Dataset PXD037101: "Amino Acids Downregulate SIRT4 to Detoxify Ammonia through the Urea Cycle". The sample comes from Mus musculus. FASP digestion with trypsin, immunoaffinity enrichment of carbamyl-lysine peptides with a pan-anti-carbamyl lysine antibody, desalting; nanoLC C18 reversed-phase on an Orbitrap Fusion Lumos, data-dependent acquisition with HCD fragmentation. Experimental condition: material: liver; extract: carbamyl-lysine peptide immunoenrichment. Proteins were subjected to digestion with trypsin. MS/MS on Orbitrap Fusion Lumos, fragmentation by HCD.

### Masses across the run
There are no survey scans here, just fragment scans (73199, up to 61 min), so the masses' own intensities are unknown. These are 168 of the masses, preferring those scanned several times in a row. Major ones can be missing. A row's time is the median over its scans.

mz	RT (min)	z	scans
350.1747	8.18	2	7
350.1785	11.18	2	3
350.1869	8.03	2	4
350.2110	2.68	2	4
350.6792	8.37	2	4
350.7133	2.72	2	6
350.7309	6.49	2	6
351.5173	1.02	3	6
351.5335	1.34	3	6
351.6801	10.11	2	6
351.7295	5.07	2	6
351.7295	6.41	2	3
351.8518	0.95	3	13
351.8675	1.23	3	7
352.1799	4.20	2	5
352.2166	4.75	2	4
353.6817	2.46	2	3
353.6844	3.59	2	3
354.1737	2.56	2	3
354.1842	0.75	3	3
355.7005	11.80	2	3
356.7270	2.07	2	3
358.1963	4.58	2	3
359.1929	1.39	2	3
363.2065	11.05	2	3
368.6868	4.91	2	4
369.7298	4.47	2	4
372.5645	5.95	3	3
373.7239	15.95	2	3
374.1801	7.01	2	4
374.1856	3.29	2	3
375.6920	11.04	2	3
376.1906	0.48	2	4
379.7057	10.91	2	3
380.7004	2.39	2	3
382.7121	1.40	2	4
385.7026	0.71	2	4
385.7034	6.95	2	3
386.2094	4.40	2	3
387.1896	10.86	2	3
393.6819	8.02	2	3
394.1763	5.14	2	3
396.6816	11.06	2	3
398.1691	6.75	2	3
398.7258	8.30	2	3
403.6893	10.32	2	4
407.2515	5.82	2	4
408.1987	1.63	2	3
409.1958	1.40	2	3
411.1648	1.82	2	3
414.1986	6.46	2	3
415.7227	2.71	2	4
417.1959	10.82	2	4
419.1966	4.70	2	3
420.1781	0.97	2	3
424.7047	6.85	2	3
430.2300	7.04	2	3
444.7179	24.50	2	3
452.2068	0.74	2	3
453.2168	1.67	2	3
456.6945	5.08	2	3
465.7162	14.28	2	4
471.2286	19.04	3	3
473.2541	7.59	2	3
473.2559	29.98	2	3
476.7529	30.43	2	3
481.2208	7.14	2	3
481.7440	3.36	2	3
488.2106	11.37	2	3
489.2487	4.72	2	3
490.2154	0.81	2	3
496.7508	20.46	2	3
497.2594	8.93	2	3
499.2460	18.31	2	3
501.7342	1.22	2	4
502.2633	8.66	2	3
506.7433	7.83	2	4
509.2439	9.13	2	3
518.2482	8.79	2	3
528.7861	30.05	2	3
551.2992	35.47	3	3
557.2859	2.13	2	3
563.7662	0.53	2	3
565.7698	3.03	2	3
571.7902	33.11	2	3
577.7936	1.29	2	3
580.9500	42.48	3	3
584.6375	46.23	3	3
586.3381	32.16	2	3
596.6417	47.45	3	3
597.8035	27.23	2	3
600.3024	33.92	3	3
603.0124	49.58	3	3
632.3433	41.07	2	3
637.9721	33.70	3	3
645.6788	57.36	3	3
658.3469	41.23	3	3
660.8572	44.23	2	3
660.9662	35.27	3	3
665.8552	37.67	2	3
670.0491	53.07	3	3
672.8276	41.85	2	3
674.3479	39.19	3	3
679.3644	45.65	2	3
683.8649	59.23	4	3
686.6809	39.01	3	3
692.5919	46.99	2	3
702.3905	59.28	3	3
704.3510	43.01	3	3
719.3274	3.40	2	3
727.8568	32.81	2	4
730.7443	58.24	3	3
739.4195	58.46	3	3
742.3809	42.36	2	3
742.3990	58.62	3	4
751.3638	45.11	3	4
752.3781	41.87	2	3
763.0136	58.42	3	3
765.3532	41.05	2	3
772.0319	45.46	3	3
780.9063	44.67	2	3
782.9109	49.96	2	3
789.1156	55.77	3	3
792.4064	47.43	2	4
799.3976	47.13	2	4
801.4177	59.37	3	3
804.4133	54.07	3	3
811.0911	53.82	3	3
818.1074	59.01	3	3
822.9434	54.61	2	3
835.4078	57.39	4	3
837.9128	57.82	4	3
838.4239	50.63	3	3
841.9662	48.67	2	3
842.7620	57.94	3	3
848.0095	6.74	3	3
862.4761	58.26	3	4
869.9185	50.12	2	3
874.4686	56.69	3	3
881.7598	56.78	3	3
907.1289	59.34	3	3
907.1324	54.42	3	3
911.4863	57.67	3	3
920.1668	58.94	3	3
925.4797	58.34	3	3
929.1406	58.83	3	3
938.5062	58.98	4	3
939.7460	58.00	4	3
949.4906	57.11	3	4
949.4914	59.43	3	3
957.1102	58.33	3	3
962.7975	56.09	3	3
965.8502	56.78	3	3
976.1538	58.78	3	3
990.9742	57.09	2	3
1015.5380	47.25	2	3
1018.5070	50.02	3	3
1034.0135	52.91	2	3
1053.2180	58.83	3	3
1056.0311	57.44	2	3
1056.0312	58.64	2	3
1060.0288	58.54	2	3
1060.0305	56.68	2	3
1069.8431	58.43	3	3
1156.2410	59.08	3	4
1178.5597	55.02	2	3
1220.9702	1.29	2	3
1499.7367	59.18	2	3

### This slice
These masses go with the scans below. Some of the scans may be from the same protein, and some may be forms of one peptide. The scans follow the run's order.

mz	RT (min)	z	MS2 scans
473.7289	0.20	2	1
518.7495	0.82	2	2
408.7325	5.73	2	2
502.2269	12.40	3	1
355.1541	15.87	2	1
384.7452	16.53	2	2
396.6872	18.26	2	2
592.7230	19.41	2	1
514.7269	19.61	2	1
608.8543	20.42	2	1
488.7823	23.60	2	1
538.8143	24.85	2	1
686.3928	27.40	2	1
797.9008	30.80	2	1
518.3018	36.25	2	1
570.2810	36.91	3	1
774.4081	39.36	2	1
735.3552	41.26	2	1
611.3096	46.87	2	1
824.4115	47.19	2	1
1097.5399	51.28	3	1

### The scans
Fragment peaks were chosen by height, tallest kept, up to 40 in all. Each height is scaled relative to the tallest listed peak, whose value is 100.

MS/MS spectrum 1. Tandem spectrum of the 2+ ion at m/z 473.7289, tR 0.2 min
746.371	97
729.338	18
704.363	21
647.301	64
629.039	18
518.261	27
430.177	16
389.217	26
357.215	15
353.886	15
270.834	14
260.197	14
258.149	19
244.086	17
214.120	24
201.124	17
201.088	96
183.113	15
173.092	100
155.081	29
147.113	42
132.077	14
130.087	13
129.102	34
Interpreted peaks: 147.11 y1+ +K | 389.22 y3+ +NQ | 518.26 y4+ +E | 647.30 y5+ +E | 746.37 y6+ +V | 201.09 b2+ +AE | 129.10 y1-H2O+ | 130.09 y1-NH3+ | 258.15 y2-NH3+ | 729.34 y6-NH3+ | 173.09 a2+
Assignment: AEVEENQK
Certainty: very strong, 98%
Protein: UDP-glucose:glycoprotein glucosyltransferase 1 (Uggt1, Q6P5E4)

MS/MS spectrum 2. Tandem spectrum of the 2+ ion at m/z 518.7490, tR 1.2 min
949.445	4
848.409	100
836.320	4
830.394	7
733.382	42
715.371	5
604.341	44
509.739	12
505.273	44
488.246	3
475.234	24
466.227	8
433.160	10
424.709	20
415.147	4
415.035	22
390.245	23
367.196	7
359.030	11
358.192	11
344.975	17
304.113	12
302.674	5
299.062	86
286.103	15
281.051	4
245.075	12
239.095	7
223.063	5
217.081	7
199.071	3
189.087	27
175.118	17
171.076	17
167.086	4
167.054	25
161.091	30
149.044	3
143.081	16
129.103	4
Interpreted peaks: 175.12 y1+ +R | 390.25 y3+ +SK | 505.27 y4+ +D | 604.34 y5+ +V | 302.67 y5++ | 733.38 y6+ +E | 367.20 y6++ | 848.41 y7+ +D | 424.71 y7++ | 475.23 y8++ +T | 189.09 b2+ +ST | 304.11 b3+ +D | 433.16 b4+ +E | 488.25 y4-NH3+ | 715.37 y6-H2O+ | 358.19 y6-H2O++ | 830.39 y7-H2O+ | 466.23 y8-H2O++ | 171.08 b2-H2O+ | 286.10 b3-H2O+ | 415.15 b4-H2O+ | 161.09 a2+ | 509.74 precursor-H2O++ | 199.07 internal TD-H2O | 217.08 internal TD | 245.08 internal DE
Assignment: STDEVDSKR
Certainty: very strong, 99%
Protein: Spectrin beta chain, non-erythrocytic 1 (Sptbn1, Q62261)

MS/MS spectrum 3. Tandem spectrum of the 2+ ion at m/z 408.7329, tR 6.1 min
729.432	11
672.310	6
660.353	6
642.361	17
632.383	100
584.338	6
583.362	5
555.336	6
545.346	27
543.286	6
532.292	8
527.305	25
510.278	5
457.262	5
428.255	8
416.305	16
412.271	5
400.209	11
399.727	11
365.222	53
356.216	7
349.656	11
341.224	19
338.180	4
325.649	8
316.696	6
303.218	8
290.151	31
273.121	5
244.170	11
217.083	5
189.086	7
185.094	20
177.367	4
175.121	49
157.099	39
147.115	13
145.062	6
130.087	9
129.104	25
Interpreted peaks: 175.12 y1+ +R | 303.22 y2+ +K | 416.31 y3+ +I | 545.35 y4+ +E | 632.38 y5+ +S | 316.70 y5++ | 729.43 y6+ +P | 365.22 y6++ | 185.09 b2+ +SP | 642.36 b6+ | 356.22 y6-H2O++ | 157.10 a2+ | 399.73 precursor-H2O++ | 217.08 internal SE
Assignment: SPSEIKR
Certainty: very strong, 99%
Protein: Xaa-Pro aminopeptidase 3 (Xpnpep3, B7ZMP1)

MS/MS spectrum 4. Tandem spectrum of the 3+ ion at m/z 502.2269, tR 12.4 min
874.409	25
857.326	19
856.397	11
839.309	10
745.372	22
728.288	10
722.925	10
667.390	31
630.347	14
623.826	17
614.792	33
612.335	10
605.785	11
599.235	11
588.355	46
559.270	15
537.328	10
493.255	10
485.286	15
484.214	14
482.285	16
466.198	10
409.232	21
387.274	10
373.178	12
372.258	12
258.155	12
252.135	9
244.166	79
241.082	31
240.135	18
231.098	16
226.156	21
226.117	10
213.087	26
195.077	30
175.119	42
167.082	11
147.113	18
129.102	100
Interpreted peaks: 147.11 y1+ +K | 244.17 y2+ +P | 372.26 y3+ +K | 630.35 y5+ +EE | 745.37 y6+ +D | 874.41 y7+ +E | 559.27 y9++ +DK | 129.10 y1-H2O+ | 226.16 y2-H2O+ | 612.34 y5-H2O+ | 856.40 y7-H2O+ | 614.79 y10-H2O++ | 241.08 b2-H2O+ | 857.33 b7-H2O+ | 231.10 a2+
Assignment: EEEDKEDEEKPK
Certainty: very strong, 99%
Protein: Heat shock protein HSP 90-beta (Hsp90ab1, P11499)

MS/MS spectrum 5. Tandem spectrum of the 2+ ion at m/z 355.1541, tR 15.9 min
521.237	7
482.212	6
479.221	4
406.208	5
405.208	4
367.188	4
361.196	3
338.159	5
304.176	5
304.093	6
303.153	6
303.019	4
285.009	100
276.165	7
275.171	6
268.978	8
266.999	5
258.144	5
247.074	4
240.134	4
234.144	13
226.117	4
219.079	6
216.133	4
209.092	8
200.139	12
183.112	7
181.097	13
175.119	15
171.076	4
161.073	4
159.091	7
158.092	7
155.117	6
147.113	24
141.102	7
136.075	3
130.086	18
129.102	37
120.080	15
Interpreted peaks: 147.11 y1+ +K | 275.17 y3+ +GA | 406.21 y4+ +M | 521.24 y5+ +D | 304.09 b3+ +GMD | 129.10 y1-H2O+ | 130.09 y1-NH3+ | 200.14 y2-H2O+ | 258.14 y3-NH3+ | 161.07 a2+
Assignment: GMDMGAK
Certainty: very strong, 98%
Protein: Prolow-density lipoprotein receptor-related protein 1 (Lrp1, Q91ZX7)

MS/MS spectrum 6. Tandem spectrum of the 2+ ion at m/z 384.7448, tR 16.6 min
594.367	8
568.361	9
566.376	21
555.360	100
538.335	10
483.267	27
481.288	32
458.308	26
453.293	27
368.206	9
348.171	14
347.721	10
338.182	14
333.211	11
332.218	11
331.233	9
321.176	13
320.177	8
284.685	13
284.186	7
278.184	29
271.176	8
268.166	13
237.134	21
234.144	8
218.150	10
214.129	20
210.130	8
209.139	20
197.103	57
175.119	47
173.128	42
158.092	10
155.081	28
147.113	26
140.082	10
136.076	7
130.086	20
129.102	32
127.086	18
Interpreted peaks: 175.12 y1+ +R | 458.31 y4+ +GII | 555.36 y5+ +P | 278.18 y5++ | 214.13 b2+ +GR | 368.21 b4+ +PG | 481.29 b5+ +I | 594.37 b6+ +I | 158.09 y1-NH3+ | 271.18 y2-NH3+ | 538.34 y5-NH3+ | 347.72 y6-NH3++ | 197.10 b2-NH3+ | 453.29 a5+ | 566.38 a6+ | 127.09 internal PG-CO | 155.08 internal PG | 268.17 internal PGI
Assignment: GRPGIIR
Certainty: very strong, 99%
Protein: Prolow-density lipoprotein receptor-related protein 1 (Lrp1, Q91ZX7)

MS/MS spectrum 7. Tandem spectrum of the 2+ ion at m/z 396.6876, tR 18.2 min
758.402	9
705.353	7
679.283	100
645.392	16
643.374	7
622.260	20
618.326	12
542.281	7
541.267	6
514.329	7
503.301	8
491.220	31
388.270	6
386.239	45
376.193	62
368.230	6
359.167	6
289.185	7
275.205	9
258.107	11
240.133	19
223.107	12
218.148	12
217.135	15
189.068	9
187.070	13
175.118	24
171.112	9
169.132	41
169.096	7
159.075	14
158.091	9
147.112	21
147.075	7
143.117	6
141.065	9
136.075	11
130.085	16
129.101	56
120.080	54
Interpreted peaks: 175.12 y1+ +R | 376.19 y4+ +GSG | 491.22 y5+ +D | 622.26 y6+ +M | 679.28 y7+ +G | 171.11 b2+ +IG | 158.09 y1-NH3+ | 359.17 y4-NH3+ | 143.12 a2+
Assignment: IGMDGSGR
Certainty: very strong, 99%
Protein: Prolow-density lipoprotein receptor-related protein 1 (Lrp1, Q91ZX7)

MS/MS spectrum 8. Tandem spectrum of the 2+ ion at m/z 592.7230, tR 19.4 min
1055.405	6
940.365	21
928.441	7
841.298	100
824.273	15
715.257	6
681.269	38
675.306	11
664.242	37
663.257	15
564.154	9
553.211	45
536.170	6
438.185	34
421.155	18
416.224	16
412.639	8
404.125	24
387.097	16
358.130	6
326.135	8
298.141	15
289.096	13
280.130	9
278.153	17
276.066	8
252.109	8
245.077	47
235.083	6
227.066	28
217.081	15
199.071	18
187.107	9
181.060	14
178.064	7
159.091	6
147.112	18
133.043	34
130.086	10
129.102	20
Interpreted peaks: 147.11 y1+ +K | 278.15 y2+ +M | 438.19 y3+ +C[Carbamidomethyl] | 553.21 y4+ +D | 681.27 y5+ +Q | 841.30 y6+ +C[Carbamidomethyl] | 421.16 y6++ | 940.37 y7+ +V | 1055.41 y8+ +D | 245.08 b2+ +ED | 129.10 y1-H2O+ | 130.09 y1-NH3+ | 663.26 y5-H2O+ | 664.24 y5-NH3+ | 824.27 y6-NH3+ | 412.64 y6-NH3++ | 227.07 b2-H2O+ | 326.14 b3-H2O+ | 217.08 a2+ | 276.07 internal DC[Carbamidomethyl] | 289.10 internal C[Carbamidomethyl]Q | 404.13 internal C[Carbamidomethyl]QD | 564.15 internal C[Carbamidomethyl]QDC[Carbamidomethyl] | 133.04 immonium C(cam)
Assignment: EDVC[Carbamidomethyl]QDC[Carbamidomethyl]MK
Certainty: very strong, 99%
Protein: Prosaposin (Psap, Q61207)

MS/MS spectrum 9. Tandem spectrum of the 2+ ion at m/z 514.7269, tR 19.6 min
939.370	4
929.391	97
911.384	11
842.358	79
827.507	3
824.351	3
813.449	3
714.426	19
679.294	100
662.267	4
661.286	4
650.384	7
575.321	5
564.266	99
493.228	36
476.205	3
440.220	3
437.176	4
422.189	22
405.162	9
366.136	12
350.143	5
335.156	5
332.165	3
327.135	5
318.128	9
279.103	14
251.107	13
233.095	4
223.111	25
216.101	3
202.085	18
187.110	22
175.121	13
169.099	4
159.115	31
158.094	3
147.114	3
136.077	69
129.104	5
Interpreted peaks: 175.12 y1+ +R | 335.16 y2+ +C[Carbamidomethyl] | 422.19 y3+ +S | 493.23 y4+ +A | 564.27 y5+ +A | 679.29 y6+ +D | 842.36 y7+ +Y | 929.39 y8+ +S | 187.11 b2+ +VS | 158.09 y1-NH3+ | 318.13 y2-NH3+ | 405.16 y3-NH3+ | 476.21 y4-NH3+ | 661.29 y6-H2O+ | 662.27 y6-NH3+ | 824.35 y7-H2O+ | 911.38 y8-H2O+ | 169.10 b2-H2O+ | 332.17 b3-H2O+ | 159.12 a2+ | 223.11 internal SY-CO | 233.10 internal SY-H2O | 251.11 internal SY | 279.10 internal YD | 350.14 internal YDA | 366.14 internal SYD | 437.18 internal SYDA | 136.08 immonium Y
Assignment: VSYDAASC[Carbamidomethyl]R
Certainty: very strong, 99%
Protein: Carbonic anhydrase 5A, mitochondrial (Ca5a, P23589)

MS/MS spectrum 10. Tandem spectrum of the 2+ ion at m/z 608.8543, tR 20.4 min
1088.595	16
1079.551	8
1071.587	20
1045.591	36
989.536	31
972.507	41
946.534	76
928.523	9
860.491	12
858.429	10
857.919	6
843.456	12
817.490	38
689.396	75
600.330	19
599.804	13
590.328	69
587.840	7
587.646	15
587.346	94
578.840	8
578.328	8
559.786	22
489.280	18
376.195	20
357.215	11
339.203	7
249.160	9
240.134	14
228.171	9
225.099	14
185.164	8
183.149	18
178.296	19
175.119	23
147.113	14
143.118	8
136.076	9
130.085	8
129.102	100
Interpreted peaks: 175.12 y1+ +R | 376.20 y3+ +SN | 489.28 y4+ +I | 590.33 y5+ +T | 689.40 y6+ +V | 860.49 y7+ +K[Carbamyl] | 989.54 y8+ +E | 1088.60 y9+ +V | 228.17 b2+ +KV | 357.22 b3+ +E | 972.51 y8-NH3+ | 1071.59 y9-NH3+ | 339.20 b3-H2O+
Assignment: KVEK[Carbamyl]VTISNR
Certainty: strong, 90%
Protein: Heat shock protein HSP 90-beta (Hsp90ab1, P11499)

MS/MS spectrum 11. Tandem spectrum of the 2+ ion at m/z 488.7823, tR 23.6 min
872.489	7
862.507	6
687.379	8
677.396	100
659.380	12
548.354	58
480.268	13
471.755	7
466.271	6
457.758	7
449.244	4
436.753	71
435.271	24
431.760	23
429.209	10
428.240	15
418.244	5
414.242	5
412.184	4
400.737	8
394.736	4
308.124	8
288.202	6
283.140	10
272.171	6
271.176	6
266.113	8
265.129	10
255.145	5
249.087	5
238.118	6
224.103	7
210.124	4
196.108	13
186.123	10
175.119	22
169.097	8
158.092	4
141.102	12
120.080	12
Interpreted peaks: 175.12 y1+ +R | 288.20 y2+ +L | 435.27 y3+ +F | 548.35 y4+ +I | 677.40 y5+ +E | 862.51 y6+ +K[Carbamidomethyl] | 431.76 y6++ | 429.21 b3+ +NK[Carbamidomethyl]E | 158.09 y1-NH3+ | 271.18 y2-NH3+ | 418.24 y3-NH3+ | 659.38 y5-H2O+ | 283.14 b2-NH3+ | 412.18 b3-NH3+ | 272.17 a2+ | 480.27 precursor-NH3++ | 120.08 immonium F
Assignment: NK[Carbamidomethyl]EIFLR
Certainty: strong, 85%
Protein: Heat shock protein HSP 90-beta (Hsp90ab1, P11499) (or a close relative)

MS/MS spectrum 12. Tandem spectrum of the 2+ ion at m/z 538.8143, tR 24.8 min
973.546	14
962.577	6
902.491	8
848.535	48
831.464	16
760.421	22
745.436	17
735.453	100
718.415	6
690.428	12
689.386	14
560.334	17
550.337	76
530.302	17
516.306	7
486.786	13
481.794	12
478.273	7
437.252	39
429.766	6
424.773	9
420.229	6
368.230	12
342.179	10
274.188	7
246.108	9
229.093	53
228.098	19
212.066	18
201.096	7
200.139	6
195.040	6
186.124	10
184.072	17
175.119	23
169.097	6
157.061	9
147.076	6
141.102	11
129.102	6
Interpreted peaks: 175.12 y1+ +R | 274.19 y2+ +V | 437.25 y3+ +Y | 550.34 y4+ +L | 735.45 y5+ +K[Carbamidomethyl] | 368.23 y5++ | 848.54 y6+ +I | 424.77 y6++ | 962.58 y7+ +N | 481.79 y7++ | 229.09 b2+ +NN | 342.18 b3+ +I | 420.23 y3-NH3+ | 212.07 b2-NH3+ | 201.10 a2+ | 530.30 precursor-NH3++
Assignment: NNIK[Carbamidomethyl]LYVR
Certainty: strong, 90%
Protein: Heat shock protein HSP 90-beta (Hsp90ab1, P11499) (or a close relative)

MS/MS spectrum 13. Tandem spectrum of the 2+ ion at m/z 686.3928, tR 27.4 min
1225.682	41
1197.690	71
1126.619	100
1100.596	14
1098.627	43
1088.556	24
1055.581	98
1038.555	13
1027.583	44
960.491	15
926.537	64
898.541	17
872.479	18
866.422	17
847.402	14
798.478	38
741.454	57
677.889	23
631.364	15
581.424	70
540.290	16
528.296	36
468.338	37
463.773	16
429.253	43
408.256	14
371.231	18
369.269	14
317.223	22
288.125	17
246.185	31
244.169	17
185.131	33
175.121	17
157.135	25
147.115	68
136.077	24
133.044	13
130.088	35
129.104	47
Interpreted peaks: 147.12 y1+ +K | 246.19 y2+ +V | 317.22 y3+ +A | 369.27 b3+ +RIV | 468.34 b4+ +V | 581.42 b5+ +L | 741.45 b6+ +C[Carbamidomethyl] | 371.23 b6++ | 798.48 b7+ +G | 926.54 b8+ +Q | 463.77 b8++ | 1055.58 b9+ +E | 528.30 b9++ | 1126.62 b10+ +A | 1225.68 b11+ +V | 129.10 y1-H2O+ | 130.09 y1-NH3+ | 1197.69 y11-H2O+ | 1038.56 b9-NH3+ | 898.54 a8+ | 1027.58 a9+ | 1098.63 a10+ | 677.89 precursor-NH3++ | 133.04 immonium C(cam)
Assignment: RIVVLC[Carbamidomethyl]GQEAVK
Certainty: very strong, 99%
Protein: Cytochrome P450 2A5 (Cyp2a5, P20852)

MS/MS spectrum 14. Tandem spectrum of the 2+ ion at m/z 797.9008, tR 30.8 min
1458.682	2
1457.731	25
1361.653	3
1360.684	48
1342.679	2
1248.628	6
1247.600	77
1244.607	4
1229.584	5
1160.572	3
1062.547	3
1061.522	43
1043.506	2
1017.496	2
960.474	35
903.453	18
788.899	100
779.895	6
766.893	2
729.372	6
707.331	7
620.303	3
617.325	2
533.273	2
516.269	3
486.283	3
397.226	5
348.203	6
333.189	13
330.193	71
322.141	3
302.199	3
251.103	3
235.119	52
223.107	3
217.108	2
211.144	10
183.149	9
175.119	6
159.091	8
Interpreted peaks: 175.12 y1+ +R | 333.19 y3+ +GT | 620.30 y6+ +SAE | 707.33 y7+ +S | 903.45 y9+ +PV | 960.47 y10+ +G | 1061.52 y11+ +T | 1247.60 y12+ +W | 1360.68 y13+ +L | 1457.73 y14+ +P | 729.37 y14++ | 235.12 b2+ +HP | 348.20 b3+ +L | 1043.51 y11-H2O+ | 1229.58 y12-H2O+ | 1342.68 y13-H2O+ | 217.11 b2-H2O+ | 330.19 b3-H2O+ | 516.27 b4-H2O+ | 617.33 b5-H2O+ | 1244.61 b12-H2O+ | 788.90 precursor-H2O++ | 183.15 internal PL-CO | 211.14 internal PL | 397.23 internal PLW | 159.09 immonium W
Assignment: HPLWTGPVSSAEGTR
Certainty: very strong, 99%
Protein: Carbonic anhydrase 5A, mitochondrial (Ca5a, P23589)

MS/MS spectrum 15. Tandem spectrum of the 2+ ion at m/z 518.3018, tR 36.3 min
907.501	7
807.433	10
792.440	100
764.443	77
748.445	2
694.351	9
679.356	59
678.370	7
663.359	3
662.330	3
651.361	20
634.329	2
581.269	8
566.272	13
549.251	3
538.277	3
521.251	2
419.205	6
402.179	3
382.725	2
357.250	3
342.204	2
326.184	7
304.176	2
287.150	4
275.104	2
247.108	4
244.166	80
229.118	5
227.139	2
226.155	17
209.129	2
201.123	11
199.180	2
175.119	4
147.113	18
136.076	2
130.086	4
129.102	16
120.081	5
Interpreted peaks: 147.11 y1+ +K | 244.17 y2+ +P | 357.25 y3+ +L | 304.18 b2+ +FR | 419.21 b3+ +D | 566.27 b4+ +F | 679.36 b5+ +L | 792.44 b6+ +L | 129.10 y1-H2O+ | 130.09 y1-NH3+ | 226.16 y2-H2O+ | 227.14 y2-NH3+ | 287.15 b2-NH3+ | 402.18 b3-NH3+ | 549.25 b4-NH3+ | 662.33 b5-NH3+ | 538.28 a4+ | 651.36 a5+ | 764.44 a6+ | 120.08 immonium F
Assignment: FRDFLLPK
Certainty: very strong, 99%
Protein: Cytochrome P450 2A5 (Cyp2a5, P20852) (or a close relative)

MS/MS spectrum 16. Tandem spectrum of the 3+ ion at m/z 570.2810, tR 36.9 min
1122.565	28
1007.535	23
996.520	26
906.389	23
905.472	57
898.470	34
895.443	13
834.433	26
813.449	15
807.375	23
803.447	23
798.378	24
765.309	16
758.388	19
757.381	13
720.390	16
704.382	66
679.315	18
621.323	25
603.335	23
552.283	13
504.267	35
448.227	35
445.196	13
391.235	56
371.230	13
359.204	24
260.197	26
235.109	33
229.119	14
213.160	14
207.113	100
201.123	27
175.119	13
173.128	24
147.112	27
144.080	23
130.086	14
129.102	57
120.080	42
Interpreted peaks: 147.11 y1+ +K | 260.20 y2+ +L | 504.27 y4+ +DE | 603.34 y5+ +V | 704.38 y6+ +T | 803.45 y7+ +V | 1007.54 y9+ +GF | 1122.57 y10+ +D | 798.38 y14++ | 229.12 b2+ +ID | 906.39 b8+ | 129.10 y1-H2O+ | 130.09 y1-NH3+ | 371.23 y3-H2O+ | 201.12 a2+ | 445.20 internal TVDE | 120.08 immonium F
Assignment: IDDDKDGFVTVDELK
Certainty: very strong, 99%
Protein: Calumenin (Calu, O35887)

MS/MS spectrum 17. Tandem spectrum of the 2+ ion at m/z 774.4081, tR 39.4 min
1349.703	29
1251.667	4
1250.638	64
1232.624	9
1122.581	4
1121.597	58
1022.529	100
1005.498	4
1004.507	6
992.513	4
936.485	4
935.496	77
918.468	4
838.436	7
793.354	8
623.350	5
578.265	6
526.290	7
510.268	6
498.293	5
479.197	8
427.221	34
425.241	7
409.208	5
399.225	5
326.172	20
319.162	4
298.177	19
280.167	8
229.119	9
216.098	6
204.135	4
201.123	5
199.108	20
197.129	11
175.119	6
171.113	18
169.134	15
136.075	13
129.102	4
Interpreted peaks: 175.12 y1+ +R | 510.27 y4+ +STF | 623.35 y5+ +L | 838.44 y7+ +SQ | 935.50 y8+ +P | 1022.53 y9+ +S | 1121.60 y10+ +V | 1250.64 y11+ +E | 1349.70 y12+ +V | 199.11 b2+ +TP | 298.18 b3+ +V | 427.22 b4+ +E | 526.29 b5+ +V | 918.47 y8-NH3+ | 1005.50 y9-NH3+ | 1232.62 y11-H2O+ | 280.17 b3-H2O+ | 409.21 b4-H2O+ | 171.11 a2+ | 399.23 a4+ | 498.29 a5+ | 169.13 internal PV-CO | 197.13 internal PV | 201.12 internal LS | 216.10 internal SQ | 229.12 internal VE | 326.17 internal PVE | 425.24 internal PVEV
Assignment: TPVEVSPSQLSTFR
Certainty: very strong, 99%
Protein: Carbonic anhydrase 5A, mitochondrial (Ca5a, P23589)

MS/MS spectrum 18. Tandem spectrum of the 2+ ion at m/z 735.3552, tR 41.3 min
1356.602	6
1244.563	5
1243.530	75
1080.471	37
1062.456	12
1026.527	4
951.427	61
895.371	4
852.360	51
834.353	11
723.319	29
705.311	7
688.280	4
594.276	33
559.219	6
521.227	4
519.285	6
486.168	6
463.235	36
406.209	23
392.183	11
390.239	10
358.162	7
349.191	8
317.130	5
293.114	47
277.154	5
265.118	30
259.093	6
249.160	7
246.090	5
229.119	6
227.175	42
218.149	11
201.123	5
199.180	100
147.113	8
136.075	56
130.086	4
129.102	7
Interpreted peaks: 147.11 y1+ +K | 218.15 y2+ +A | 349.19 y3+ +M | 406.21 y4+ +G | 463.24 y5+ +G | 594.28 y6+ +M | 723.32 y7+ +E | 852.36 y8+ +E | 951.43 y9+ +V | 1080.47 y10+ +E | 1243.53 y11+ +Y | 1356.60 y12+ +I | 227.18 b2+ +LI | 390.24 b3+ +Y | 519.29 b4+ +E | 129.10 y1-H2O+ | 130.09 y1-NH3+ | 201.12 y2-NH3+ | 705.31 y7-H2O+ | 834.35 y8-H2O+ | 1062.46 y10-H2O+ | 199.18 a2+ | 229.12 internal EV | 246.09 internal MGG | 249.16 internal IY-CO | 259.09 internal EE | 265.12 internal YE-CO | 277.15 internal IY | 293.11 internal YE | 317.13 internal GGMA | 358.16 internal EVE | 392.18 internal YEV | 521.23 internal YEVE | 136.08 immonium Y
Assignment: LIYEVEEMGGMAK
Certainty: very strong, 99%
Protein: Methylmalonyl-CoA mutase, mitochondrial (Mmut, P16332)

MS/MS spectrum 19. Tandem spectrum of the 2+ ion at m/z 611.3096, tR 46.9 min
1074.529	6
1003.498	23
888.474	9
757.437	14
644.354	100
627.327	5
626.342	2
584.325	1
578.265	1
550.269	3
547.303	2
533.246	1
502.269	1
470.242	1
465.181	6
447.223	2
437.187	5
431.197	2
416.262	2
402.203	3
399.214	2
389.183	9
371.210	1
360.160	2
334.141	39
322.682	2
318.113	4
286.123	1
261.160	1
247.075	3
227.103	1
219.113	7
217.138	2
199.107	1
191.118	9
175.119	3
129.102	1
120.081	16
Interpreted peaks: 175.12 y1+ +R | 416.26 y4+ +GLA | 547.30 y5+ +M | 644.35 y6+ +P | 322.68 y6++ | 757.44 y7+ +I | 888.47 y8+ +M | 1003.50 y9+ +D | 219.11 b2+ +FA | 334.14 b3+ +D | 465.18 b4+ +M | 578.27 b5+ +I | 627.33 y6-NH3+ | 191.12 a2+ | 437.19 a4+ | 550.27 a5+ | 247.08 internal DM | 286.12 internal PMG | 318.11 internal ADM | 360.16 internal DMI | 431.20 internal ADMI | 470.24 internal PMGLA | 120.08 immonium F
Assignment: FADMIPMGLAR
Certainty: very strong, 99%
Protein: Cytochrome P450 2A5 (Cyp2a5, P20852)

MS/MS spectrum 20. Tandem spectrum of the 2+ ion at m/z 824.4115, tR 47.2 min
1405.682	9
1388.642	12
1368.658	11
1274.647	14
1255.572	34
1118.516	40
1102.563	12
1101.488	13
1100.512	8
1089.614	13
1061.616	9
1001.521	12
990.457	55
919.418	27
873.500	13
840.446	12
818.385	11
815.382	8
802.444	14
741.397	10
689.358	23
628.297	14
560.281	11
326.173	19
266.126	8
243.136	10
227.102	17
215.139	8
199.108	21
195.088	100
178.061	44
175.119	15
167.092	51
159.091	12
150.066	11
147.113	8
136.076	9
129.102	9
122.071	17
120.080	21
Interpreted peaks: 175.12 y1+ +R | 802.44 y6+ | 873.50 y7+ +A | 1274.65 y11+ | 1405.68 y12+ +M | 243.14 b2+ +LE | 1388.64 y12-NH3+ | 215.14 a2+ | 159.09 immonium W
Assignment: LEMGDTQALSLWQR
Certainty: strong, 90%
Protein: Probable arginine--tRNA ligase, mitochondrial (Rars2, Q3U186)

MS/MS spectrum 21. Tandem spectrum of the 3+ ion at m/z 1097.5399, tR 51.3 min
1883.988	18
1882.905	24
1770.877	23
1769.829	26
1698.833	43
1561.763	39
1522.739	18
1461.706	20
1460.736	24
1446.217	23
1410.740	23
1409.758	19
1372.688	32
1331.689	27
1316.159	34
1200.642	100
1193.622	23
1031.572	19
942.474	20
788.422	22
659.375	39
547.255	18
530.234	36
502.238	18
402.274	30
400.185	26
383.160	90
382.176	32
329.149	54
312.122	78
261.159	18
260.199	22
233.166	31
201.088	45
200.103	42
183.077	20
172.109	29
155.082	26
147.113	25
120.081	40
Interpreted peaks: 147.11 y1+ +K | 260.20 y2+ +I | 402.27 y4+ +AA | 659.38 y7+ +GAE | 788.42 y8+ +E | 1200.64 y12+ | 1331.69 y13+ +M | 1460.74 y14+ +E | 1561.76 y15+ +T | 1698.83 y16+ +H | 1316.16 y24++ | 1372.69 y25++ +L | 1446.22 y26++ +F | 200.10 b2+ +QA | 329.15 b3+ +E | 400.19 b4+ +A | 547.26 b5+ +F | 183.08 b2-NH3+ | 312.12 b3-NH3+ | 382.18 b4-H2O+ | 383.16 b4-NH3+ | 530.23 b5-NH3+ | 172.11 a2+ | 201.09 internal AE | 233.17 internal FL-CO | 261.16 internal FL | 120.08 immonium F
Assignment: QAEAFLN[Deamidated]NQEYVLAHTEMPTTLEGAEAAIK
Certainty: very weak, 30%
Other possibilities: QAEAFLNN[Deamidated]QEYVLAHTEMPTTLEGAEAAIK [very weak, 25%]; QAEAFLNNQ[Deamidated]EYVLAHTEMPTTLEGAEAAIK [very weak, 10%]; QAEAFLNNQEYVLAHTEMPTTLEGAEAAIK isolated at M+1 [very weak, 5%]
Protein: Spectrin beta chain, non-erythrocytic 1 (Sptbn1, Q62261), if the peptide is right

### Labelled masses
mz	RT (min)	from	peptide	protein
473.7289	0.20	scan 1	AEVEENQK	Uggt1
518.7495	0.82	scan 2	STDEVDSKR	Sptbn1
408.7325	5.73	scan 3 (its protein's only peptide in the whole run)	SPSEIKR	Xpnpep3 (rests on one peptide)
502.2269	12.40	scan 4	EEEDKEDEEKPK	Hsp90ab1
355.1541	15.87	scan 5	GMDMGAK	Lrp1
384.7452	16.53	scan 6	GRPGIIR	Lrp1
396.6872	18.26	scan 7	IGMDGSGR	Lrp1
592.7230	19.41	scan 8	EDVC[Carbamidomethyl]QDC[Carbamidomethyl]MK	Psap
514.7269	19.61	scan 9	VSYDAASC[Carbamidomethyl]R	Ca5a
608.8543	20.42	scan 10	KVEK[Carbamyl]VTISNR	Hsp90ab1
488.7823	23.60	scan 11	NK[Carbamidomethyl]EIFLR	Hsp90ab1 (or a close relative)
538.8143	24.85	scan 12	NNIK[Carbamidomethyl]LYVR	Hsp90ab1 (or a close relative)
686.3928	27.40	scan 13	RIVVLC[Carbamidomethyl]GQEAVK	Cyp2a5
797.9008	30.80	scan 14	HPLWTGPVSSAEGTR	Ca5a
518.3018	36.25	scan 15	FRDFLLPK	Cyp2a5 (or a close relative)
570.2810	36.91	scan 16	IDDDKDGFVTVDELK	Calu
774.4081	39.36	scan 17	TPVEVSPSQLSTFR	Ca5a
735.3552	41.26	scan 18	LIYEVEEMGGMAK	Mmut
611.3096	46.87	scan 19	FADMIPMGLAR	Cyp2a5
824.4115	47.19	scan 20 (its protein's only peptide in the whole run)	LEMGDTQALSLWQR	Rars2 (rests on one peptide)
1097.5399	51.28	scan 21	QAEAFLN[Deamidated]NQEYVLAHTEMPTTLEGAEAAIK (only a guess)	Sptbn1, if the peptide is right

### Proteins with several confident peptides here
- Scans 4, 10, 11 and 12: 4 peptides of Heat shock protein HSP 90-beta (Hsp90ab1, P11499). These scans cover residues 35-41, 238-249, 351-358 and 574-583 of its 724 residues. 2 of the peptides could also come from a close relative.
- Scans 5, 6 and 7: 3 peptides of Prolow-density lipoprotein receptor-related protein 1 (Lrp1, Q91ZX7). These scans cover residues 534-547 and 3174-3181 of its 4545 residues.
- Scans 9, 14 and 17: 3 peptides of Carbonic anhydrase 5A, mitochondrial (Ca5a, P23589). These scans cover residues 43-57, 79-87 and 244-257 of its 299 residues.
- Scans 13, 15 and 19: 3 peptides of Cytochrome P450 2A5 (Cyp2a5, P20852). These scans cover residues 77-88, 362-372 and 380-387 of its 494 residues. 1 of the peptides could also come from a close relative.